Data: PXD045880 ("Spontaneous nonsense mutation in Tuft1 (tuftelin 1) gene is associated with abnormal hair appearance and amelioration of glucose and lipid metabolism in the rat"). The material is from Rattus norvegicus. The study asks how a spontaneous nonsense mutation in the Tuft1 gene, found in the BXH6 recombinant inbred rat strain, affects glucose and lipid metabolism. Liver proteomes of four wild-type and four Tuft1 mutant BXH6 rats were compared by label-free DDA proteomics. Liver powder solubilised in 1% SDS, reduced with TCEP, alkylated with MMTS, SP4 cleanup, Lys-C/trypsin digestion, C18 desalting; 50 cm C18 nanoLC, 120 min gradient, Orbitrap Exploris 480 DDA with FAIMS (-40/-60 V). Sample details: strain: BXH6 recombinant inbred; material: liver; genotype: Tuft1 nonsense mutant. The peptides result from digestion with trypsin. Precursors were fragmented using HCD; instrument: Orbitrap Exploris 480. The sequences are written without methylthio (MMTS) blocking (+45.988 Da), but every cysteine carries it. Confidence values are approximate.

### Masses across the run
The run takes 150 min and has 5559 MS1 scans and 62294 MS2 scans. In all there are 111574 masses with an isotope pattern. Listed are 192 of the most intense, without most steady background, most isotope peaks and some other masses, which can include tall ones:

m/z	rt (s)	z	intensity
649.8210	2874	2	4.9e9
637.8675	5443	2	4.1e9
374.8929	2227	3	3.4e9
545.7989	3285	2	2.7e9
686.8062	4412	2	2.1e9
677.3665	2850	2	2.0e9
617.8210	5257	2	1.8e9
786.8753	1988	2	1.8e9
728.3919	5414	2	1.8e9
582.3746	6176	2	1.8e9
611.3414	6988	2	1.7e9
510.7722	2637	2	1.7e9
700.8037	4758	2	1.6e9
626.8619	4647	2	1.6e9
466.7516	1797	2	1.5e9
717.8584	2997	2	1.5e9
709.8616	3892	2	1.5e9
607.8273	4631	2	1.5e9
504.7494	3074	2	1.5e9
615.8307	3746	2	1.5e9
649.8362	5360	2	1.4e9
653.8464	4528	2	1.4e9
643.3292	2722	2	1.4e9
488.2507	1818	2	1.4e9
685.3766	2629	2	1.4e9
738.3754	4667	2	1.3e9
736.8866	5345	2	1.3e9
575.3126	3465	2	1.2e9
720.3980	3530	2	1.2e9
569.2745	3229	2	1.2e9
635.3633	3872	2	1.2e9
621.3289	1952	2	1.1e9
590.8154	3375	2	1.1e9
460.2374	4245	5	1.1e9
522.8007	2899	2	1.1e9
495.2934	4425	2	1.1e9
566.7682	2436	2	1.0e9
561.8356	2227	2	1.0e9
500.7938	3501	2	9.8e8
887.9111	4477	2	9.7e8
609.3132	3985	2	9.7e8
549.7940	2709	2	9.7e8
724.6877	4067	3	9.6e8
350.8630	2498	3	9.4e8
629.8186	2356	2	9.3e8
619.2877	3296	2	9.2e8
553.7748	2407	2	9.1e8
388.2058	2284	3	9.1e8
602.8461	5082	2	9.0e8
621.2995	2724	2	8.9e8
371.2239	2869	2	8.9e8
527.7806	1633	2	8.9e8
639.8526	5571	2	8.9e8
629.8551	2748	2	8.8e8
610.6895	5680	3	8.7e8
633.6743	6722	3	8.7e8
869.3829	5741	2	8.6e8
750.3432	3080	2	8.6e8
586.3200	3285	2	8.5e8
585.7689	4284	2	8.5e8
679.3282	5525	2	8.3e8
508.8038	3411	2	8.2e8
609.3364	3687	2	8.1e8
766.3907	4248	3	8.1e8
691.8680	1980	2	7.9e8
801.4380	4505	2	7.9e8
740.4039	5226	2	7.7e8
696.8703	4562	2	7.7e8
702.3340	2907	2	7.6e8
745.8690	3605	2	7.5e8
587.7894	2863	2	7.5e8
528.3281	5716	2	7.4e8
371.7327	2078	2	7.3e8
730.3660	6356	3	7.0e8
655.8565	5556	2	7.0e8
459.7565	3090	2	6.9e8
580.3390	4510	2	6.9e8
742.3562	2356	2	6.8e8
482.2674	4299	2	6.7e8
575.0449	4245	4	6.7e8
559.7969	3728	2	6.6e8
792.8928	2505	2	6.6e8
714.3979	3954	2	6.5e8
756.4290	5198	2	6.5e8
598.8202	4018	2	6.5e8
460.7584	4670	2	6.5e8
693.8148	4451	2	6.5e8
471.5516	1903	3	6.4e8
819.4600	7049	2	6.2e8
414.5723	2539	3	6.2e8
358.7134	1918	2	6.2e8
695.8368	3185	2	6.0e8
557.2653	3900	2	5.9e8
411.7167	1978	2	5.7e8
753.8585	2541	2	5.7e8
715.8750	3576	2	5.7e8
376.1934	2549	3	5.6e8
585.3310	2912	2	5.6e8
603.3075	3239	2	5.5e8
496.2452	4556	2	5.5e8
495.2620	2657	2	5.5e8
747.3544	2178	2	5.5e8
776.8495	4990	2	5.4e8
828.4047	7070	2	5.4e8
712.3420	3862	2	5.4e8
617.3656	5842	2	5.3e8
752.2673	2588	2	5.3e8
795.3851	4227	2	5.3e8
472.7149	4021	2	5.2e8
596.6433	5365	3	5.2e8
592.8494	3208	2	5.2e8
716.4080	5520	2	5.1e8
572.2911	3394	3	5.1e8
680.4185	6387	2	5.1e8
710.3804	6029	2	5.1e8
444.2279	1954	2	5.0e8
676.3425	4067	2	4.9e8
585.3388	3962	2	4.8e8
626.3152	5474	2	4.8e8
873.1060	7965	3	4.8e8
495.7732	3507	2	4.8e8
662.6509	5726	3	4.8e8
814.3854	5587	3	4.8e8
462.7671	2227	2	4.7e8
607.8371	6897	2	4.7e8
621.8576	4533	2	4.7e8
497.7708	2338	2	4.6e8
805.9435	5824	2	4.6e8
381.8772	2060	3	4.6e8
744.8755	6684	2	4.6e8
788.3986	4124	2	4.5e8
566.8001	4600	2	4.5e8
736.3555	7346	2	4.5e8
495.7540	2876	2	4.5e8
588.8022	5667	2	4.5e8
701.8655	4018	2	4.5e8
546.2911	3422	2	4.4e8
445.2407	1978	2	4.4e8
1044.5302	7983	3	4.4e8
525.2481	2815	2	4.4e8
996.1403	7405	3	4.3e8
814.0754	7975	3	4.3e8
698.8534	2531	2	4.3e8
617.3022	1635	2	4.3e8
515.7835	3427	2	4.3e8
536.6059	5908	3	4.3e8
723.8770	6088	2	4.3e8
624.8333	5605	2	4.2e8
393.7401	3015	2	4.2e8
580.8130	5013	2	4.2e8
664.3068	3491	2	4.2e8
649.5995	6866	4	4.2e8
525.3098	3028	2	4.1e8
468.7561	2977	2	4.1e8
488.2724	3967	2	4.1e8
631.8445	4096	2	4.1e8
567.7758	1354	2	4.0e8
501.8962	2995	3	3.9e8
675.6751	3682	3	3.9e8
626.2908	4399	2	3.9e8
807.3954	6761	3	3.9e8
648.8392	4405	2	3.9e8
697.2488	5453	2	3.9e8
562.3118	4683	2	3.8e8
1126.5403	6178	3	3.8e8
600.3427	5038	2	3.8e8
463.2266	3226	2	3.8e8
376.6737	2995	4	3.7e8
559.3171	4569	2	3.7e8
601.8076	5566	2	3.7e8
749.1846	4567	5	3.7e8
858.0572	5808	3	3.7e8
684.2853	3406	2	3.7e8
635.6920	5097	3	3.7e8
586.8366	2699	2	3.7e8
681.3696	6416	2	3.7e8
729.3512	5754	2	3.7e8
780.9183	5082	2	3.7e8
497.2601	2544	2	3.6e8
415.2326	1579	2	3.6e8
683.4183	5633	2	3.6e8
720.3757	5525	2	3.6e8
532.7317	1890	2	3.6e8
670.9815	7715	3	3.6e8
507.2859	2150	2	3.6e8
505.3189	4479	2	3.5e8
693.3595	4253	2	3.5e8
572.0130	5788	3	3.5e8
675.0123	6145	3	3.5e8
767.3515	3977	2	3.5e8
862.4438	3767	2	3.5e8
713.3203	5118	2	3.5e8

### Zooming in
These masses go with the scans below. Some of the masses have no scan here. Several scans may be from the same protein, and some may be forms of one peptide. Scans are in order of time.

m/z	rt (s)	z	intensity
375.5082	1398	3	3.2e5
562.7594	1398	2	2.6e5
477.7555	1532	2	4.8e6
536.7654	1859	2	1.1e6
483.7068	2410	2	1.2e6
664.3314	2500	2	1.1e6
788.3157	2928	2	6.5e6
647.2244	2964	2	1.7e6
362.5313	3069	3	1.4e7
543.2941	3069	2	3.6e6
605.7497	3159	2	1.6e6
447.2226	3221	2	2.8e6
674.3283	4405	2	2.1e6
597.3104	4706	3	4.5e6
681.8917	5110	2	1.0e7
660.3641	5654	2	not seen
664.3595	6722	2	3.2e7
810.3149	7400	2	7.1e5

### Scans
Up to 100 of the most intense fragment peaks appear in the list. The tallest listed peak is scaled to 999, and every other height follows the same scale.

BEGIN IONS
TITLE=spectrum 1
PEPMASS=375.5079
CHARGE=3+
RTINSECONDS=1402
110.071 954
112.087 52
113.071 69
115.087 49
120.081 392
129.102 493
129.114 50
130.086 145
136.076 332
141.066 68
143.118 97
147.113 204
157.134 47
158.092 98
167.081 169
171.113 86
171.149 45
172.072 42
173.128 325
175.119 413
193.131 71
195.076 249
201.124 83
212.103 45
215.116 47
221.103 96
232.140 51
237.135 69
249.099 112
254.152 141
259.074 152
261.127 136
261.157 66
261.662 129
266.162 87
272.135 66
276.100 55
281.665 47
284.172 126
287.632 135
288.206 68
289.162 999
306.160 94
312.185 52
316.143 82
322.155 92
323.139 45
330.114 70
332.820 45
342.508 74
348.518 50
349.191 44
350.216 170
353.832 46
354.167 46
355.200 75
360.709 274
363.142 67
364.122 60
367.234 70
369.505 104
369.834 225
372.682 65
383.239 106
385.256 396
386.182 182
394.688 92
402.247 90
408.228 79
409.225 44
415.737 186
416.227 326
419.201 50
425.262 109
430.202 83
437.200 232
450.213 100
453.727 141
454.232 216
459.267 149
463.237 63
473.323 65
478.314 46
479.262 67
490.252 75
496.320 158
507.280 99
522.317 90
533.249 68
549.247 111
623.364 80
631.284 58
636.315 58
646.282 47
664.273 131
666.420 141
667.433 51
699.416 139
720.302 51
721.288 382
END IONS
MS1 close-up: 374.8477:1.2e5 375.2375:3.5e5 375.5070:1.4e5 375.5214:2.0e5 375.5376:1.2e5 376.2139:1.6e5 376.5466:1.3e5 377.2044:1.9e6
Interpretation: QHDLGHMMR (very strong)
From: Fibronectin (Fn1, P04937)
Peaks accounted for: imm(H) 110.071, imm(R-NH3) 112.087, imm(R) 129.114, y1-NH3 158.092, y1 175.119, b2-NH3 249.099, y4(2+) 287.632, y2 306.160, y5(2+) 316.143, y8(3+) 332.820, b3-H2O 363.142, b3-NH3 364.122, p-H2O(3+) 369.505, p-NH3(3+) 369.834, y6(2+) 372.682, y7(2+) 430.202, y3 437.200, b5-H2O 533.249, y5 631.284

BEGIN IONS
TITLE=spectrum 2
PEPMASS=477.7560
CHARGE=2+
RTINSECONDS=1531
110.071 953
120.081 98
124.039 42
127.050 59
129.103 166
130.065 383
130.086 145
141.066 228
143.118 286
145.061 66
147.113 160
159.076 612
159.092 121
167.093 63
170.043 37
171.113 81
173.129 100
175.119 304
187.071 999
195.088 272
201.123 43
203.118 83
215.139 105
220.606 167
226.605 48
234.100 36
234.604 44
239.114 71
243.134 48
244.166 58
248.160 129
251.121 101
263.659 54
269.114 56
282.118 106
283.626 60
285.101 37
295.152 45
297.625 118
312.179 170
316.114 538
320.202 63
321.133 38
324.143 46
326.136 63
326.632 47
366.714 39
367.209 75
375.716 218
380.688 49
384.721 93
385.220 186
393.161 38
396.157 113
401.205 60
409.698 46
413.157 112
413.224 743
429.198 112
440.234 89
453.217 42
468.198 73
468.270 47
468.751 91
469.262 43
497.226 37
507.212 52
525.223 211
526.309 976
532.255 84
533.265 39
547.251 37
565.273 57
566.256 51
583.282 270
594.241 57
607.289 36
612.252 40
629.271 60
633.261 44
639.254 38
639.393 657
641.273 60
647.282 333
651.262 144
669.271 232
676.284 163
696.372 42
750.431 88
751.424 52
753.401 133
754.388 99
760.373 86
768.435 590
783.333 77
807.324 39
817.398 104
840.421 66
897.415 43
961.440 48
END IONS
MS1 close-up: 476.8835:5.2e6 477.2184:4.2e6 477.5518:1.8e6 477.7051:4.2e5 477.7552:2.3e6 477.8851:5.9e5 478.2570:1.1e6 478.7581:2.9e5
Interpretation: GEELLTHR (very strong)
From: Protein ABHD1 (Abhd1, Q5RK23)
Peaks accounted for: imm(H) 110.071, a2 159.076, y1 175.119, b2 187.071, int(LT) 215.139, int(TH) 239.114, int(EL) 243.134, y4(2+) 263.659, y2-NH3 295.152, y2 312.179, b3 316.114, y5(2+) 320.202, y6-H2O(2+) 375.716, y6(2+) 384.721, a4 401.205, y3 413.224, b4 429.198, y7-H2O(2+) 440.234, p-H2O(2+) 468.751, y4 526.309, y5 639.393, y6-H2O 750.431, y6 768.435

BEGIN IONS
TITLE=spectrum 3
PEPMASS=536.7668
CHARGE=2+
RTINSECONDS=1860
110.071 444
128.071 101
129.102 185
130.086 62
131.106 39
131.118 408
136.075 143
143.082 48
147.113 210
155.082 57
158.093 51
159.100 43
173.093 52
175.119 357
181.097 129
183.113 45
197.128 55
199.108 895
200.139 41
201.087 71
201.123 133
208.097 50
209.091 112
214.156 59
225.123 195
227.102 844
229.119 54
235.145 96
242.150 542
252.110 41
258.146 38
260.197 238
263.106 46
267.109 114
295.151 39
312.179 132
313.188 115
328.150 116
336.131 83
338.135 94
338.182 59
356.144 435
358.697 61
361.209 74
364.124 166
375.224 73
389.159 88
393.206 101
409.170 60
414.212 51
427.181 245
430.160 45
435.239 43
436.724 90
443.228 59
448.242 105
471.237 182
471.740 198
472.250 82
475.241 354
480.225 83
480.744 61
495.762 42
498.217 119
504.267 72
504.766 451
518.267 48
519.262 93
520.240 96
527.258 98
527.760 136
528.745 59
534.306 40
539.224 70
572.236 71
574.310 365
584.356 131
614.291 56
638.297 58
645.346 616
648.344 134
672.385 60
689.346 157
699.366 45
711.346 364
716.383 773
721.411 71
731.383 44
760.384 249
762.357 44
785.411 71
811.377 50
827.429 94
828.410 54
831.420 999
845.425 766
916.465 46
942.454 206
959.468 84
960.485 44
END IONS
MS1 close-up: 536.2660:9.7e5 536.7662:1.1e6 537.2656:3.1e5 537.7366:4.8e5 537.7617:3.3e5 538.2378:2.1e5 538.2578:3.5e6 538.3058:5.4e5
Interpretation: [+42.0106]-ASSHNVLM[+15.9949]R (strong)
From: 3'(2'),5'-bisphosphate nucleotidase 1 (Bpnt1, Q9Z1N4)
Peaks accounted for: imm(H) 110.071, y1-NH3 158.093, a2 173.093, y1 175.119, b2 201.087, y6-CH4SO(2+) 361.209, y6(2+) 393.206, y3 435.239, y7(2+) 436.724, y8-H2O(2+) 471.237, y8-H2O(2+) iso1 471.740, p-CH4SO(2+) 504.766, p-H2O(2+) 527.760, y4 534.306, b5 539.224, b6 638.297, y5 648.344, y6-CH4SO 721.411, y6 785.411, y8-NH3 942.454, y8 959.468

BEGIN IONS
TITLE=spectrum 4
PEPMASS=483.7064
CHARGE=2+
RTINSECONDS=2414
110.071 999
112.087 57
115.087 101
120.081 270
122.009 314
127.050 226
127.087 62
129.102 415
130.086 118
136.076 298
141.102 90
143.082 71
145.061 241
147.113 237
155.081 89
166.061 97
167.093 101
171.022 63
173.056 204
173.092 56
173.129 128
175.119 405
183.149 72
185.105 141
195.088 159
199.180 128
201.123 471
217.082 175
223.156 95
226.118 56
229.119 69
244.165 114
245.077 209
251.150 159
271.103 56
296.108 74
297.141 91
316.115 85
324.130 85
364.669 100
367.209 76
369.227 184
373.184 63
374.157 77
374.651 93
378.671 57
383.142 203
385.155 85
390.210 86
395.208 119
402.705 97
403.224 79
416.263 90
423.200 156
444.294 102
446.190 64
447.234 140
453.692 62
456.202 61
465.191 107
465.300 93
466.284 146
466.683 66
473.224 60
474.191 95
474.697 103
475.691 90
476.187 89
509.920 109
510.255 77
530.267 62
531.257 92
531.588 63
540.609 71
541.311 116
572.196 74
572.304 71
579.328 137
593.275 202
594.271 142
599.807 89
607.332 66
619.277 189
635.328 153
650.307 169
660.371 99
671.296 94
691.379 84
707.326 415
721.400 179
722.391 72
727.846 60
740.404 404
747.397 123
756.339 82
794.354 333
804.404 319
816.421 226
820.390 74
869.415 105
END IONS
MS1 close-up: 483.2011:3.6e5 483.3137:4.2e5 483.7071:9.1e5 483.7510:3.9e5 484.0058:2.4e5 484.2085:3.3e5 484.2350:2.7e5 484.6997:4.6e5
Interpretation: GDSGGPLSCK (very strong)
From: Coagulation factor XI (F11, A0A0G2K4I9)
Peaks accounted for: y1-H2O 129.102, y1-NH3 130.086, a2 145.061, y1 147.113, b2 173.056, y2 296.108, y5(2+) 297.141, y3 383.142, y9-H2O(2+) 446.190, p-H2O(2+) 474.697, y5 593.275, y6 650.307, b8 671.296, y7 707.326, y8 794.354

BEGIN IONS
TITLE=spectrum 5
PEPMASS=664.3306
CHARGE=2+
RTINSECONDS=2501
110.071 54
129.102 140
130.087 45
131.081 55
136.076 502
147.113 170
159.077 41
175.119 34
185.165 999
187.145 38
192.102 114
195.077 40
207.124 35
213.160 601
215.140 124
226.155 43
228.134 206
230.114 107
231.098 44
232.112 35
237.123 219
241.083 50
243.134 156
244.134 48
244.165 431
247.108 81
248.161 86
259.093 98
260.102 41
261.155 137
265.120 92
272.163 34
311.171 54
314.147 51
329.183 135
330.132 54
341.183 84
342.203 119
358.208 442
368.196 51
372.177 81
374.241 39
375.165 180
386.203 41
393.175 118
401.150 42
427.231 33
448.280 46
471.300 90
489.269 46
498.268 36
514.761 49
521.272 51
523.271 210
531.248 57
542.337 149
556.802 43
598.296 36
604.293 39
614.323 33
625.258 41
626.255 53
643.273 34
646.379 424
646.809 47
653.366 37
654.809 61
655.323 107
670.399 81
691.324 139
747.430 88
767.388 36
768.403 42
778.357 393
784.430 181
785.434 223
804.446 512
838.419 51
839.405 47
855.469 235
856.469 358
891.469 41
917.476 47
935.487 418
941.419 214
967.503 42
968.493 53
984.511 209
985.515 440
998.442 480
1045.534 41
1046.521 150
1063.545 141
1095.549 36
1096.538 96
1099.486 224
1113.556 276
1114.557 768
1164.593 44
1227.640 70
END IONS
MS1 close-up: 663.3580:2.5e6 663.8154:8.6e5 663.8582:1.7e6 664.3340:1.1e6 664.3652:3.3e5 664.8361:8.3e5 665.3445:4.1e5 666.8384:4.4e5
Interpretation: YTQMGTPTSITK (very strong)
From: Coagulation factor XI (F11, A0A0G2K4I9)
Peaks accounted for: y1-H2O 129.102, y1-NH3 130.087, imm(Y) 136.076, y1 147.113, a2 237.123, b2-H2O 247.108, y2 248.161, b2 265.120, b3-H2O 375.165, b3 393.175, y4 448.280, y10-H2O(2+) 523.271, y6 646.379, p-H2O(2+) 655.323, y7 747.430, y8 804.446, y9-H2O 917.476, y9 935.487, y10-H2O 1045.534, y10-NH3 1046.521, y10 1063.545, y11 1164.593
Another precursor seems to contribute: VLEEANQAINPK, 2+, precursor 663.36. Ions: b2 213.160, y2 244.165, b3 342.203, y3 358.208, y7 784.430, y8 855.469, y9 984.511, y10 1113.556

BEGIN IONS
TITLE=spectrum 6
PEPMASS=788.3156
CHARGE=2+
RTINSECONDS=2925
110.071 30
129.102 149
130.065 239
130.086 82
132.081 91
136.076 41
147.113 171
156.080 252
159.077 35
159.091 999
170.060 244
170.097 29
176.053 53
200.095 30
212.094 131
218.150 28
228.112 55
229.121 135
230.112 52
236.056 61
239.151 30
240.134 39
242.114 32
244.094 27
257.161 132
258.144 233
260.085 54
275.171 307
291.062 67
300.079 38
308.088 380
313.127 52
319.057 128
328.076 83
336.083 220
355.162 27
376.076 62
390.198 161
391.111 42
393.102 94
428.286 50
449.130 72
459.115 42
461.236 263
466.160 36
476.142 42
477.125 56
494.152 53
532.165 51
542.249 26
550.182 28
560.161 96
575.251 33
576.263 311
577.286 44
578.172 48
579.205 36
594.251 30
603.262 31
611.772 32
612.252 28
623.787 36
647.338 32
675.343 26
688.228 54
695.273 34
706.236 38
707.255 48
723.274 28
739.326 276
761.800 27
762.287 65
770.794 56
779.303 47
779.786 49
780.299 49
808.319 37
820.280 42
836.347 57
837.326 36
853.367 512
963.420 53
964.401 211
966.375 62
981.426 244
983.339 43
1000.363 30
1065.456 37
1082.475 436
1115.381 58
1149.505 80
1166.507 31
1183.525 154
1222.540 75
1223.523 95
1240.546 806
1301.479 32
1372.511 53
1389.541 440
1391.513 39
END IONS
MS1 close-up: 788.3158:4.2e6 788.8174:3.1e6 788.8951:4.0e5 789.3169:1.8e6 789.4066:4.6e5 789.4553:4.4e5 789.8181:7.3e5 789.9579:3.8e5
Interpretation: WCGTTQNYDADQK (very strong)
From: Fibronectin (Fn1, P04937)
Peaks accounted for: y1-H2O 129.102, y1-NH3 130.086, imm(Y) 136.076, y1 147.113, int(GT) 159.077, imm(W) 159.091, int(TQ) 230.112, int(DQ) 244.094, y2-H2O 257.161, y2-NH3 258.144, y2 275.171, a2 308.088, b2 336.083, y3 390.198, b3 393.102, y4 461.236, a4 466.160, b4-H2O 476.142, b4 494.152, y5 576.263, y11-H2O(2+) 611.772, y12(2+) 695.273, b6-NH3 706.236, y6 739.326, p-H2O(2+) 779.303, b7-NH3 820.280, y7-NH3 836.347, y7 853.367, y8-H2O 963.420, y8-NH3 964.401, y8 981.426, b8-NH3 983.339, b8 1000.363, y9-NH3 1065.456, y9 1082.475, b9 1115.381, y10 1183.525, y11-H2O 1222.540, y11-NH3 1223.523, y11 1240.546, y12-NH3 1372.511, y12 1389.541

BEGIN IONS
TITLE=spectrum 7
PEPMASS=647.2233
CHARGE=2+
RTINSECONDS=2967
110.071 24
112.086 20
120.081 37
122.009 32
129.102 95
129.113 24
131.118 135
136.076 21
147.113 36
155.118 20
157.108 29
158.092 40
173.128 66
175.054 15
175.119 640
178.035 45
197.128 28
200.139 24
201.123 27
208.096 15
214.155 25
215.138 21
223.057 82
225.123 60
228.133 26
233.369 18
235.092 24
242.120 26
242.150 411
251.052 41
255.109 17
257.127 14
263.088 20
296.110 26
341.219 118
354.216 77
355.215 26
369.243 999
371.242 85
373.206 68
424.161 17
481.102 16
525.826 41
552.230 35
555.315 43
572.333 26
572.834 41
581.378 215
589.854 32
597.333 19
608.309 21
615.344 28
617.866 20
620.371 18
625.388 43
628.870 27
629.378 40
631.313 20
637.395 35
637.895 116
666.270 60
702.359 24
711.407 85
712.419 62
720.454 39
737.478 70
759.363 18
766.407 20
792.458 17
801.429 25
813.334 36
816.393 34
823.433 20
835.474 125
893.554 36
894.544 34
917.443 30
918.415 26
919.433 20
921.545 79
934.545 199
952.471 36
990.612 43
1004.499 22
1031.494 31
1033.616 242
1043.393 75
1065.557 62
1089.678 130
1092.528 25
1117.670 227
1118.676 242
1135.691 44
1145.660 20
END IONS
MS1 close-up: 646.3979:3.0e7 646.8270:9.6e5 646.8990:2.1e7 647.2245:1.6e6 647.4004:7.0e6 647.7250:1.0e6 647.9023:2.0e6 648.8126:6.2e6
Interpretation: CTDDFNGAQCK (strong)
From: 26S proteasome regulatory subunit 6A (Psmc3, Q63569)
Peaks accounted for: imm(F) 120.081, a1 122.009, y1-H2O 129.102, y1 147.113, a2 223.057, b2 251.052, y2 296.110, b4 481.102, y5 552.230, y6 666.270, y7 813.334, y9 1043.393
Another precursor seems to contribute: LQVVDRPLPVR, 2+, precursor 646.40. Ions: y1 175.119, b2 242.150, b3 341.219, y3 371.242, b5 555.315, y5 581.378, y6 737.478, b10 1117.670

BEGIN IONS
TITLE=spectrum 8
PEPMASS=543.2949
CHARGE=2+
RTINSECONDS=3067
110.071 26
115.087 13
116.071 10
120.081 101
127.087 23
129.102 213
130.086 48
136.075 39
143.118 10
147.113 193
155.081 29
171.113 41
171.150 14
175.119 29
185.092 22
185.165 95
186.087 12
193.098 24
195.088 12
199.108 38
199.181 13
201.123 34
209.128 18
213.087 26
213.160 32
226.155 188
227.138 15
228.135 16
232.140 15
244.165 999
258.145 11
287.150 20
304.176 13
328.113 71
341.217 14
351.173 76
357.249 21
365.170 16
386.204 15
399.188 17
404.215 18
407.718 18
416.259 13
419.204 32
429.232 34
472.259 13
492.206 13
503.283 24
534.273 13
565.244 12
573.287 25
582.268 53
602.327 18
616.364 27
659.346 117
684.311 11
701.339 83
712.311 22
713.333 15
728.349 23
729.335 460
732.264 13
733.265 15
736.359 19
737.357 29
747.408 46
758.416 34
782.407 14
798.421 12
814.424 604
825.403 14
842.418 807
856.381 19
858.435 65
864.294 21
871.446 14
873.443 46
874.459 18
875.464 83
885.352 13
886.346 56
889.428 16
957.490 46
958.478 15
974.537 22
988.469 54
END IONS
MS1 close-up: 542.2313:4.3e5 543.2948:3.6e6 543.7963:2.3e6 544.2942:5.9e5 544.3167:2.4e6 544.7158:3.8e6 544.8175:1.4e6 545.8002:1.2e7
Interpretation: FRDYFIPK (very strong)
From: Cytochrome P450 2C12, female-specific (Cyp2c12, P11510)
Peaks accounted for: imm(F) 120.081, y1-H2O 129.102, y1-NH3 130.086, imm(Y) 136.075, y1 147.113, y2-H2O 226.155, y2-NH3 227.138, y2 244.165, b2-NH3 287.150, b2 304.176, y3 357.249, b5(2+) 365.170, b3 419.204, b4-NH3 565.244, b4 582.268, a5 701.339, b5-NH3 712.311, b5 729.335, y6 782.407, a6 814.424, b6 842.418

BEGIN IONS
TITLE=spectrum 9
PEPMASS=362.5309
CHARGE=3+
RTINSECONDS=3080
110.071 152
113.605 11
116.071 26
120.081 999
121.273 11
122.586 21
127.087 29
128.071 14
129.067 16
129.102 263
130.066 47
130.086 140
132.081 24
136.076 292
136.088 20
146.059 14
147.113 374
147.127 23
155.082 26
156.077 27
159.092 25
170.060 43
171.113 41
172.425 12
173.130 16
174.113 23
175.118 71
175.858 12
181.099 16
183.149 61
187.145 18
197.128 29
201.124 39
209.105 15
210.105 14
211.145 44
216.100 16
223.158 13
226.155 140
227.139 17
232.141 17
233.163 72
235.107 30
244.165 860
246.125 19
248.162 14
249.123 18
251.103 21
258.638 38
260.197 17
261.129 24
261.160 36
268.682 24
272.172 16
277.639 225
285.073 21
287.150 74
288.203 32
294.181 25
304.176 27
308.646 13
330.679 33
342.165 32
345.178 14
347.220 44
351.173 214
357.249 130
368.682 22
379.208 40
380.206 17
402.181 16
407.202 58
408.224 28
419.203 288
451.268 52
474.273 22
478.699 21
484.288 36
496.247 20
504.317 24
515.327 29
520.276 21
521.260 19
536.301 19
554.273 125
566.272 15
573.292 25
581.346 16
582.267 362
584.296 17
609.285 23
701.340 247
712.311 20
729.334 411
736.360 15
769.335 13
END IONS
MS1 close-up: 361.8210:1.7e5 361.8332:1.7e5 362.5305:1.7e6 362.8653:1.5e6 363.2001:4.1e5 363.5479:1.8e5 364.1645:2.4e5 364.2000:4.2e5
The same neutral mass as scan 8, at another charge and at about the same time. The peaks in common include scan 8's b2, b3, b4, b5, y1, y2 and y3.
Interpretation: FRDYFIPK (very strong)
From: Cytochrome P450 2C12, female-specific (Cyp2c12, P11510)
Peaks accounted for: imm(F) 120.081, y2(2+) 122.586, y1-H2O 129.102, y1-NH3 130.086, imm(Y) 136.076, y1 147.113, int(IP-CO) 183.149, b3(2+) 210.105, int(IP) 211.145, y2-H2O 226.155, y2-NH3 227.139, int(FI-CO) 233.163, y2 244.165, int(FI) 261.160, b2-NH3 287.150, b2 304.176, y3 357.249, b3-NH3 402.181, b3 419.203, y4 504.317, a4 554.273, b4 582.267, a5 701.340, b5-NH3 712.311, b5 729.334

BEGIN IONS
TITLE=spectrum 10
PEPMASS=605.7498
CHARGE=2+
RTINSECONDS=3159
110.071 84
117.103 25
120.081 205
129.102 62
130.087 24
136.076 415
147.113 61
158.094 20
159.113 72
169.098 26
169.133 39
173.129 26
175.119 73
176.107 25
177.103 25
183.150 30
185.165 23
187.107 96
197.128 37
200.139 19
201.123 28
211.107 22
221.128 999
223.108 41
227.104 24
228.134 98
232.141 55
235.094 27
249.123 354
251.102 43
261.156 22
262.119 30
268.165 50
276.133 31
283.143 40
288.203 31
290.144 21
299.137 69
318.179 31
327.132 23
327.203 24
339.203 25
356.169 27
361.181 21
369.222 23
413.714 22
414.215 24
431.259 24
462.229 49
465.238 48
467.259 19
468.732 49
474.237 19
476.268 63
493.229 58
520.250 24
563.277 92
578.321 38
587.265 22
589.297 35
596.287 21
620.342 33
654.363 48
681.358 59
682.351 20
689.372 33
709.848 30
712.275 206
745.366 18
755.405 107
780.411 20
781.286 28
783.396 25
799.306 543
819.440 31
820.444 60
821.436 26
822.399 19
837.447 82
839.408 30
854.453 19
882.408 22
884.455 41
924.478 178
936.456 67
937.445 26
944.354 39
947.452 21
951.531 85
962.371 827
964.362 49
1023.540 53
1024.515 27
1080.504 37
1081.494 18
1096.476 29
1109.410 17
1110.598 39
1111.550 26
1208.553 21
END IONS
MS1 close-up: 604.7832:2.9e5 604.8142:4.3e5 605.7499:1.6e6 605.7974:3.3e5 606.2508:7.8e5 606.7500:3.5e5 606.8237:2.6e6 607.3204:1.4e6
Interpretation: TFYSCTTEGR (very strong)
From: Fibronectin (Fn1, P04937)
Peaks accounted for: imm(F) 120.081, imm(Y) 136.076, y1-NH3 158.094, y1 175.119, a2 221.128, int(YS-CO) 223.108, y2 232.141, b2 249.123, int(YS) 251.102, y3 361.181, y4 462.229, y5 563.277, y6 712.275, y7 799.306, y8-H2O 944.354, y8 962.371

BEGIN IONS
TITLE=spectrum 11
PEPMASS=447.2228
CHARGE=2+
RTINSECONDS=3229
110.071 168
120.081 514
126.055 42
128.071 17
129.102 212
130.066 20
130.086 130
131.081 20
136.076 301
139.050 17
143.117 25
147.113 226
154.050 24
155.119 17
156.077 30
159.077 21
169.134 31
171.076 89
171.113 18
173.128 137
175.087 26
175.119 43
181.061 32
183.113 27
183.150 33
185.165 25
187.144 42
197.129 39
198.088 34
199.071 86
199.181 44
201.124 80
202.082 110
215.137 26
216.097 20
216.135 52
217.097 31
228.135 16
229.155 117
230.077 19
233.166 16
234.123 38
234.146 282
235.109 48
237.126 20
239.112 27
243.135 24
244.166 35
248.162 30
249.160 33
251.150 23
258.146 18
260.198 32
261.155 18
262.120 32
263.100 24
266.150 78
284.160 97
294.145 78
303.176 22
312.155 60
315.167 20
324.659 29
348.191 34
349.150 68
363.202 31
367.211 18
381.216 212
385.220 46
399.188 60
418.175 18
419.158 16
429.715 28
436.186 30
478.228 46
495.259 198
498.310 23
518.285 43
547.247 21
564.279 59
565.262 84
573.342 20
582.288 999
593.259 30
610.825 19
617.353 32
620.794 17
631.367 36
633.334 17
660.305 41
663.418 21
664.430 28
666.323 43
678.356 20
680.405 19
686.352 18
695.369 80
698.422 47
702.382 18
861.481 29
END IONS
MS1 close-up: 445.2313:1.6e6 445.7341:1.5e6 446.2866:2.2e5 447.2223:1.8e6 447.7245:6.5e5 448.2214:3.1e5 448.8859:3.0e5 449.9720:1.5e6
Interpretation: [-17.0265]-QSISNFSK (very strong)
From: Cytochrome P450 2C12, female-specific (Cyp2c12, P11510)
Peaks accounted for: imm(F) 120.081, y1-H2O 129.102, y1-NH3 130.086, y1 147.113, a2 171.076, int(SI-CO) 173.128, b2-H2O 181.061, int(SI-H2O) 183.113, b2 199.071, int(SI) 201.124, int(SN) 202.082, y2-H2O 216.135, int(FS-H2O) 217.097, int(NF-CO) 234.123, y2 234.146, int(FS) 235.109, int(NF) 262.120, a3 284.160, b3-H2O 294.145, b3 312.155, int(ISN) 315.167, y6(2+) 348.191, int(SNF) 349.150, y3-H2O 363.202, y3 381.216, b4 399.188, int(SNFS) 436.186, y4-NH3 478.228, y4 495.259, y5-H2O 564.279, y5-NH3 565.262, y5 582.288, b6 660.305, y6-NH3 678.356, y6 695.369

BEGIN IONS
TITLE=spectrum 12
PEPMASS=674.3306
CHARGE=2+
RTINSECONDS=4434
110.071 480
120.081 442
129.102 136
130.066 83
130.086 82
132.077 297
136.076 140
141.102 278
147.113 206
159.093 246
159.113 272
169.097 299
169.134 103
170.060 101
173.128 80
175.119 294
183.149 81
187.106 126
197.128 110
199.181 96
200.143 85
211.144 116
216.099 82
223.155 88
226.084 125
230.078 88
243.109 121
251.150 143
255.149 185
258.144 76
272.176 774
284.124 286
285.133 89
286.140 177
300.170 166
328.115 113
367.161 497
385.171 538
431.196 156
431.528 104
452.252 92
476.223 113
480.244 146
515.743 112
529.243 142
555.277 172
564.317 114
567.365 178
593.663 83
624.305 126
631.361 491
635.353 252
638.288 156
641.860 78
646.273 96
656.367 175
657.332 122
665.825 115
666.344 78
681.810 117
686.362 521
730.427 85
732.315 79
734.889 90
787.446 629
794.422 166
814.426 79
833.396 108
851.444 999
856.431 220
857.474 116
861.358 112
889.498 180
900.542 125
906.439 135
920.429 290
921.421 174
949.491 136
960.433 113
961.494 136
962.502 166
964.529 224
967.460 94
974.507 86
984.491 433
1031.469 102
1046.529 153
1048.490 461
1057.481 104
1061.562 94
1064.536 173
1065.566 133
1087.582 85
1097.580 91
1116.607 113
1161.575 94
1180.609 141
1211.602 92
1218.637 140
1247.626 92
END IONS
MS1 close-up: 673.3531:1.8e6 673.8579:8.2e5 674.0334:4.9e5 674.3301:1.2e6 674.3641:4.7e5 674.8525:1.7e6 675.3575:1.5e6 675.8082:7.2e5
Interpretation: WIQSM[+15.9949]PIWDR (very strong)
From: Sulfotransferase 2A2 (Sult2a2, P50235)
Peaks accounted for: imm(W) 159.093, y1 175.119, a2 272.176, b2 300.170, y3 476.223, y8-H2O(2+) 515.743, y5 686.362, y6 833.396, y7-CH4SO 856.431, y7 920.429, y8-CH4SO 984.491, y8-NH3 1031.469, y8 1048.490, y9-CH4SO 1097.580, y9 1161.575

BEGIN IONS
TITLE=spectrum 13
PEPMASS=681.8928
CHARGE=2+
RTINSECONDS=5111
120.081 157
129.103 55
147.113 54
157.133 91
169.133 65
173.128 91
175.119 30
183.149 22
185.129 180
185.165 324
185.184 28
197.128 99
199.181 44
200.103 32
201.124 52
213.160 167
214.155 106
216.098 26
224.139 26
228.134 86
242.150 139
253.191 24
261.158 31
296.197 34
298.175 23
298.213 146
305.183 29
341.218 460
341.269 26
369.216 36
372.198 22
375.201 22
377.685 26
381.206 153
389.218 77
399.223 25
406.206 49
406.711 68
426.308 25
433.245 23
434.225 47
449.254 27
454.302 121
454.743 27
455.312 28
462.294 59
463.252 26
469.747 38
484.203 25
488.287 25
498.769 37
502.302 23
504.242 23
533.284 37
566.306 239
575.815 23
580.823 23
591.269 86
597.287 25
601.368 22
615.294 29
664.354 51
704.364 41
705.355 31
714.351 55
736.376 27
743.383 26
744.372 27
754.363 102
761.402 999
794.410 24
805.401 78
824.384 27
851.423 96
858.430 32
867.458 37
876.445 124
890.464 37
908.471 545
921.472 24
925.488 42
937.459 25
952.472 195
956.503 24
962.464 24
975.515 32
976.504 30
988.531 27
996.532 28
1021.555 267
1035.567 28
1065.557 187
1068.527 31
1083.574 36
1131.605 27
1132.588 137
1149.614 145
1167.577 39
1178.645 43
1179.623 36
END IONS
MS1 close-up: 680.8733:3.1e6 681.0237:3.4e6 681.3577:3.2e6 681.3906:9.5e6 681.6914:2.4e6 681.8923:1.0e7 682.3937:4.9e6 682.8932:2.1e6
Interpretation: ALLLTGDFVQTGK (strong)
From: Large ribosomal subunit protein mL46 (Mrpl46, Q5RK00)
Peaks accounted for: imm(F) 120.081, y1-H2O 129.103, y1 147.113, a2 157.133, b2 185.129, b3 298.213, y3 305.183, y4 433.245, y10(2+) 533.284, y11-H2O(2+) 580.823, y7 794.410, y8 851.423, y9 952.472, y10 1065.557, y11 1178.645
Another precursor seems to contribute: LVQLFPSDTTLK, 2+, precursor 681.39. Ions: b2 213.160, b3 341.218, b4 454.302, y4 462.294, b5 601.368, y6 664.354, y7 761.402, y8 908.471, y9 1021.555, y10 1149.614

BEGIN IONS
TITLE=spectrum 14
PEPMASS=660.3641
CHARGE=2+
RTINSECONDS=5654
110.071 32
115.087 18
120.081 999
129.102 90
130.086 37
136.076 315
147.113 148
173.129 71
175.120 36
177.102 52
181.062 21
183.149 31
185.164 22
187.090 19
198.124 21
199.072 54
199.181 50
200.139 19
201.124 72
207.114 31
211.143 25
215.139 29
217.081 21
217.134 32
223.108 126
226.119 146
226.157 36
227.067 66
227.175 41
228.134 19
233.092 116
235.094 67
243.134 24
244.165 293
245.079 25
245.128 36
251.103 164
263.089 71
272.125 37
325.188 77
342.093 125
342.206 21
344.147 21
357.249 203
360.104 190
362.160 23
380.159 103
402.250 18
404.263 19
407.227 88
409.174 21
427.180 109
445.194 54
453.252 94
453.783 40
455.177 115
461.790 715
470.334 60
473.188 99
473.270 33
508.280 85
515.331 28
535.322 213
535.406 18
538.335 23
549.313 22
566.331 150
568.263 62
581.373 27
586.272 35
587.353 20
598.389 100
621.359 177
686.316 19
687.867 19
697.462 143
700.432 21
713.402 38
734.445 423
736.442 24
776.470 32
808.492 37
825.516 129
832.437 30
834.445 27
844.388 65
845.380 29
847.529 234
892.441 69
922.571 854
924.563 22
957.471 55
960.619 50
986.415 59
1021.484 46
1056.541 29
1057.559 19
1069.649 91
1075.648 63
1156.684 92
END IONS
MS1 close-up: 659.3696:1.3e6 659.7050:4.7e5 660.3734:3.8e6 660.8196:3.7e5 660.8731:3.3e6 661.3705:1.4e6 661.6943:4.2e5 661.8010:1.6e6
Interpretation: EDDLIILTYPK (very strong)
From: Sulfotransferase 2A2 (Sult2a2, P50235)
Peaks accounted for: y1-H2O 129.102, y1-NH3 130.086, imm(Y) 136.076, y1 147.113, a2 217.081, y2-H2O 226.157, b2-H2O 227.067, y2 244.165, b2 245.079, b3-H2O 342.093, int(DDL) 344.147, b3 360.104, y3 407.227, a4 445.194, b4-H2O 455.177, b4 473.188, y4 508.280, b5-H2O 568.263, b5 586.272, y5 621.359, y6 734.445, y7 847.529, y8 960.619, y9 1075.648
Another precursor seems to contribute: YSFPQVQLPLK, 2+, precursor 660.37. Ions: b2 251.103, y3 357.249, y4 470.334, y5 598.389, y6 697.462, y7 825.516, y8 922.571

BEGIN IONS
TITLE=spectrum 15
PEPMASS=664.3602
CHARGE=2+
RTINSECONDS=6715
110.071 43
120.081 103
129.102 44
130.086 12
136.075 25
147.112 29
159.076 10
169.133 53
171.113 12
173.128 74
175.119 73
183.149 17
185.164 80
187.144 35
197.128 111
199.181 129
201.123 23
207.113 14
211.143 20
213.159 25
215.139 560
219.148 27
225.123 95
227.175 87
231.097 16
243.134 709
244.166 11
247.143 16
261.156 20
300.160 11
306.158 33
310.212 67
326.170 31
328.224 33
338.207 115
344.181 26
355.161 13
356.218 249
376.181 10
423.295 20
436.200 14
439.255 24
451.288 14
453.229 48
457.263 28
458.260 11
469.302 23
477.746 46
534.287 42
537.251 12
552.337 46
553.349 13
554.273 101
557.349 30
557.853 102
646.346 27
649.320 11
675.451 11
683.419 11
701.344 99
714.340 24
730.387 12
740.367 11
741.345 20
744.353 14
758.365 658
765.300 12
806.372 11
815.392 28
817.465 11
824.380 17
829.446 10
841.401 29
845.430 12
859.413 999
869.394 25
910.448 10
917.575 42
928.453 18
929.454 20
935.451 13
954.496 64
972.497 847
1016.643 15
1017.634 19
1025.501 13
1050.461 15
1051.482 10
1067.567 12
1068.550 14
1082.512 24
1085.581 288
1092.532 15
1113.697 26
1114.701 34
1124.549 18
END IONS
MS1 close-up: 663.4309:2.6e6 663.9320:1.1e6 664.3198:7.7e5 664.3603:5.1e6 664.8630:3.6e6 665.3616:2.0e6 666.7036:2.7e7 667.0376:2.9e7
Interpretation: ELILTGFTFMR (very strong)
From: Sulfotransferase 2A2 (Sult2a2, P50235)
Peaks accounted for: imm(F) 120.081, int(TG) 159.076, y1 175.119, int(LI-CO) 199.181, a2 215.139, b2-H2O 225.123, int(LI) 227.175, b2 243.134, y2 306.158, a3 328.224, b3-H2O 338.207, b3 356.218, y3-NH3 436.200, b4-H2O 451.288, y3 453.229, b4 469.302, y8-H2O(2+) 477.746, y9-H2O(2+) 534.287, y4-NH3 537.251, b5-H2O 552.337, y4 554.273, y5 701.344, y6-NH3 741.345, y6 758.365, y7-H2O 841.401, y7 859.413, y8 972.497, y9-H2O 1067.567, y9-NH3 1068.550, y9 1085.581

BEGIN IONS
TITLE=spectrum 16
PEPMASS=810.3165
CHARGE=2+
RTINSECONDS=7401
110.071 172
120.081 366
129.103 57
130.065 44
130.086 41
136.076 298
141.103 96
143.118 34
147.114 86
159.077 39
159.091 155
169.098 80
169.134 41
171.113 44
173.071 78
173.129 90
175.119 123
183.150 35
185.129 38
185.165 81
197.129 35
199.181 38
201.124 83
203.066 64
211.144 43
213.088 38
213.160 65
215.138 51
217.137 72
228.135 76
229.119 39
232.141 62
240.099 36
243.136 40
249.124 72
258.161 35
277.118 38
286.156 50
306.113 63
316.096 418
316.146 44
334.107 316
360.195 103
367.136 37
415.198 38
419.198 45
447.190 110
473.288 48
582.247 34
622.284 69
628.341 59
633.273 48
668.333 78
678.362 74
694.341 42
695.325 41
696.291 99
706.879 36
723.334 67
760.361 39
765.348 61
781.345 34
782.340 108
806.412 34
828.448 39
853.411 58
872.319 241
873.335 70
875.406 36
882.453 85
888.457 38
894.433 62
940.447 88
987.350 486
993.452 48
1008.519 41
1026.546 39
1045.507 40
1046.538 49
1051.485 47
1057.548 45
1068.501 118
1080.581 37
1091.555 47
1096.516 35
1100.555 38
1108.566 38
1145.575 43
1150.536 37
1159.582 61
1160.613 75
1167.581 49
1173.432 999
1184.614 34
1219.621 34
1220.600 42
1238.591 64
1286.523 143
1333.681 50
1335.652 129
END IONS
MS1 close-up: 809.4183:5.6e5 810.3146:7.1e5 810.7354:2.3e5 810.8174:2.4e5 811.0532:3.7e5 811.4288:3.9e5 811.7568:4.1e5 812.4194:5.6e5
Interpretation: DSMIWDCTCIGAGR (very strong)
From: Fibronectin (Fn1, P04937)
Peaks accounted for: int(IG-CO) 143.118, imm(W) 159.091, int(IG) 171.113, y1 175.119, b2 203.066, y2 232.141, y3-NH3 286.156, a3 306.113, b3-H2O 316.096, b3 334.107, y4 360.195, int(IWD) 415.198, a4 419.198, b4 447.190, y5 473.288, y6 622.284, b5 633.273, y7 723.334, y8 872.319, y9 987.350, y10 1173.432, y11 1286.523

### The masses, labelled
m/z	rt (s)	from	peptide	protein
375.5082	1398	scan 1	QHDLGHMMR	Fn1
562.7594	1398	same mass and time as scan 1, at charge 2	QHDLGHMMR	Fn1
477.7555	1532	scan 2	GEELLTHR	Abhd1
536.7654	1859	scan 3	[+42.0106]-ASSHNVLM[+15.9949]R	Bpnt1
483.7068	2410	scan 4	GDSGGPLSCK	F11
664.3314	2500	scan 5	YTQMGTPTSITK	F11
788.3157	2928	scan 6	WCGTTQNYDADQK	Fn1
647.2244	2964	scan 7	CTDDFNGAQCK	Psmc3
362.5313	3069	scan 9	FRDYFIPK	Cyp2c12
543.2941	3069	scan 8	FRDYFIPK	Cyp2c12
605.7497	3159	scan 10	TFYSCTTEGR	Fn1
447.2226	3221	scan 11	[-17.0265]-QSISNFSK	Cyp2c12
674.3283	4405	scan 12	WIQSM[+15.9949]PIWDR	Sult2a2
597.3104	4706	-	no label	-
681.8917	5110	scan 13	ALLLTGDFVQTGK	Mrpl46
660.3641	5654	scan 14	EDDLIILTYPK	Sult2a2
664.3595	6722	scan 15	ELILTGFTFMR	Sult2a2
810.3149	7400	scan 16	DSMIWDCTCIGAGR	Fn1

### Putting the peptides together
- Scans 1, 6, 10 and 16: 4 peptides of Fibronectin (Fn1, P04937). These scans cover residues 118-131, 370-379, 445-457 and 487-495 of its 2477 residues.
- Scans 4 and 5: 2 peptides of Coagulation factor XI (F11, A0A0G2K4I9). These scans cover residues 169-180 and 538-547 of its 590 residues.
- Scans 8, 9 and 11: 2 peptides of Cytochrome P450 2C12, female-specific (Cyp2c12, P11510). These scans cover residues 52-59 and 376-383 of its 490 residues.
- Scans 12, 14 and 15: 3 peptides of Sulfotransferase 2A2 (Sult2a2, P50235). These scans cover residues 34-44, 65-74 and 237-247 of its 285 residues.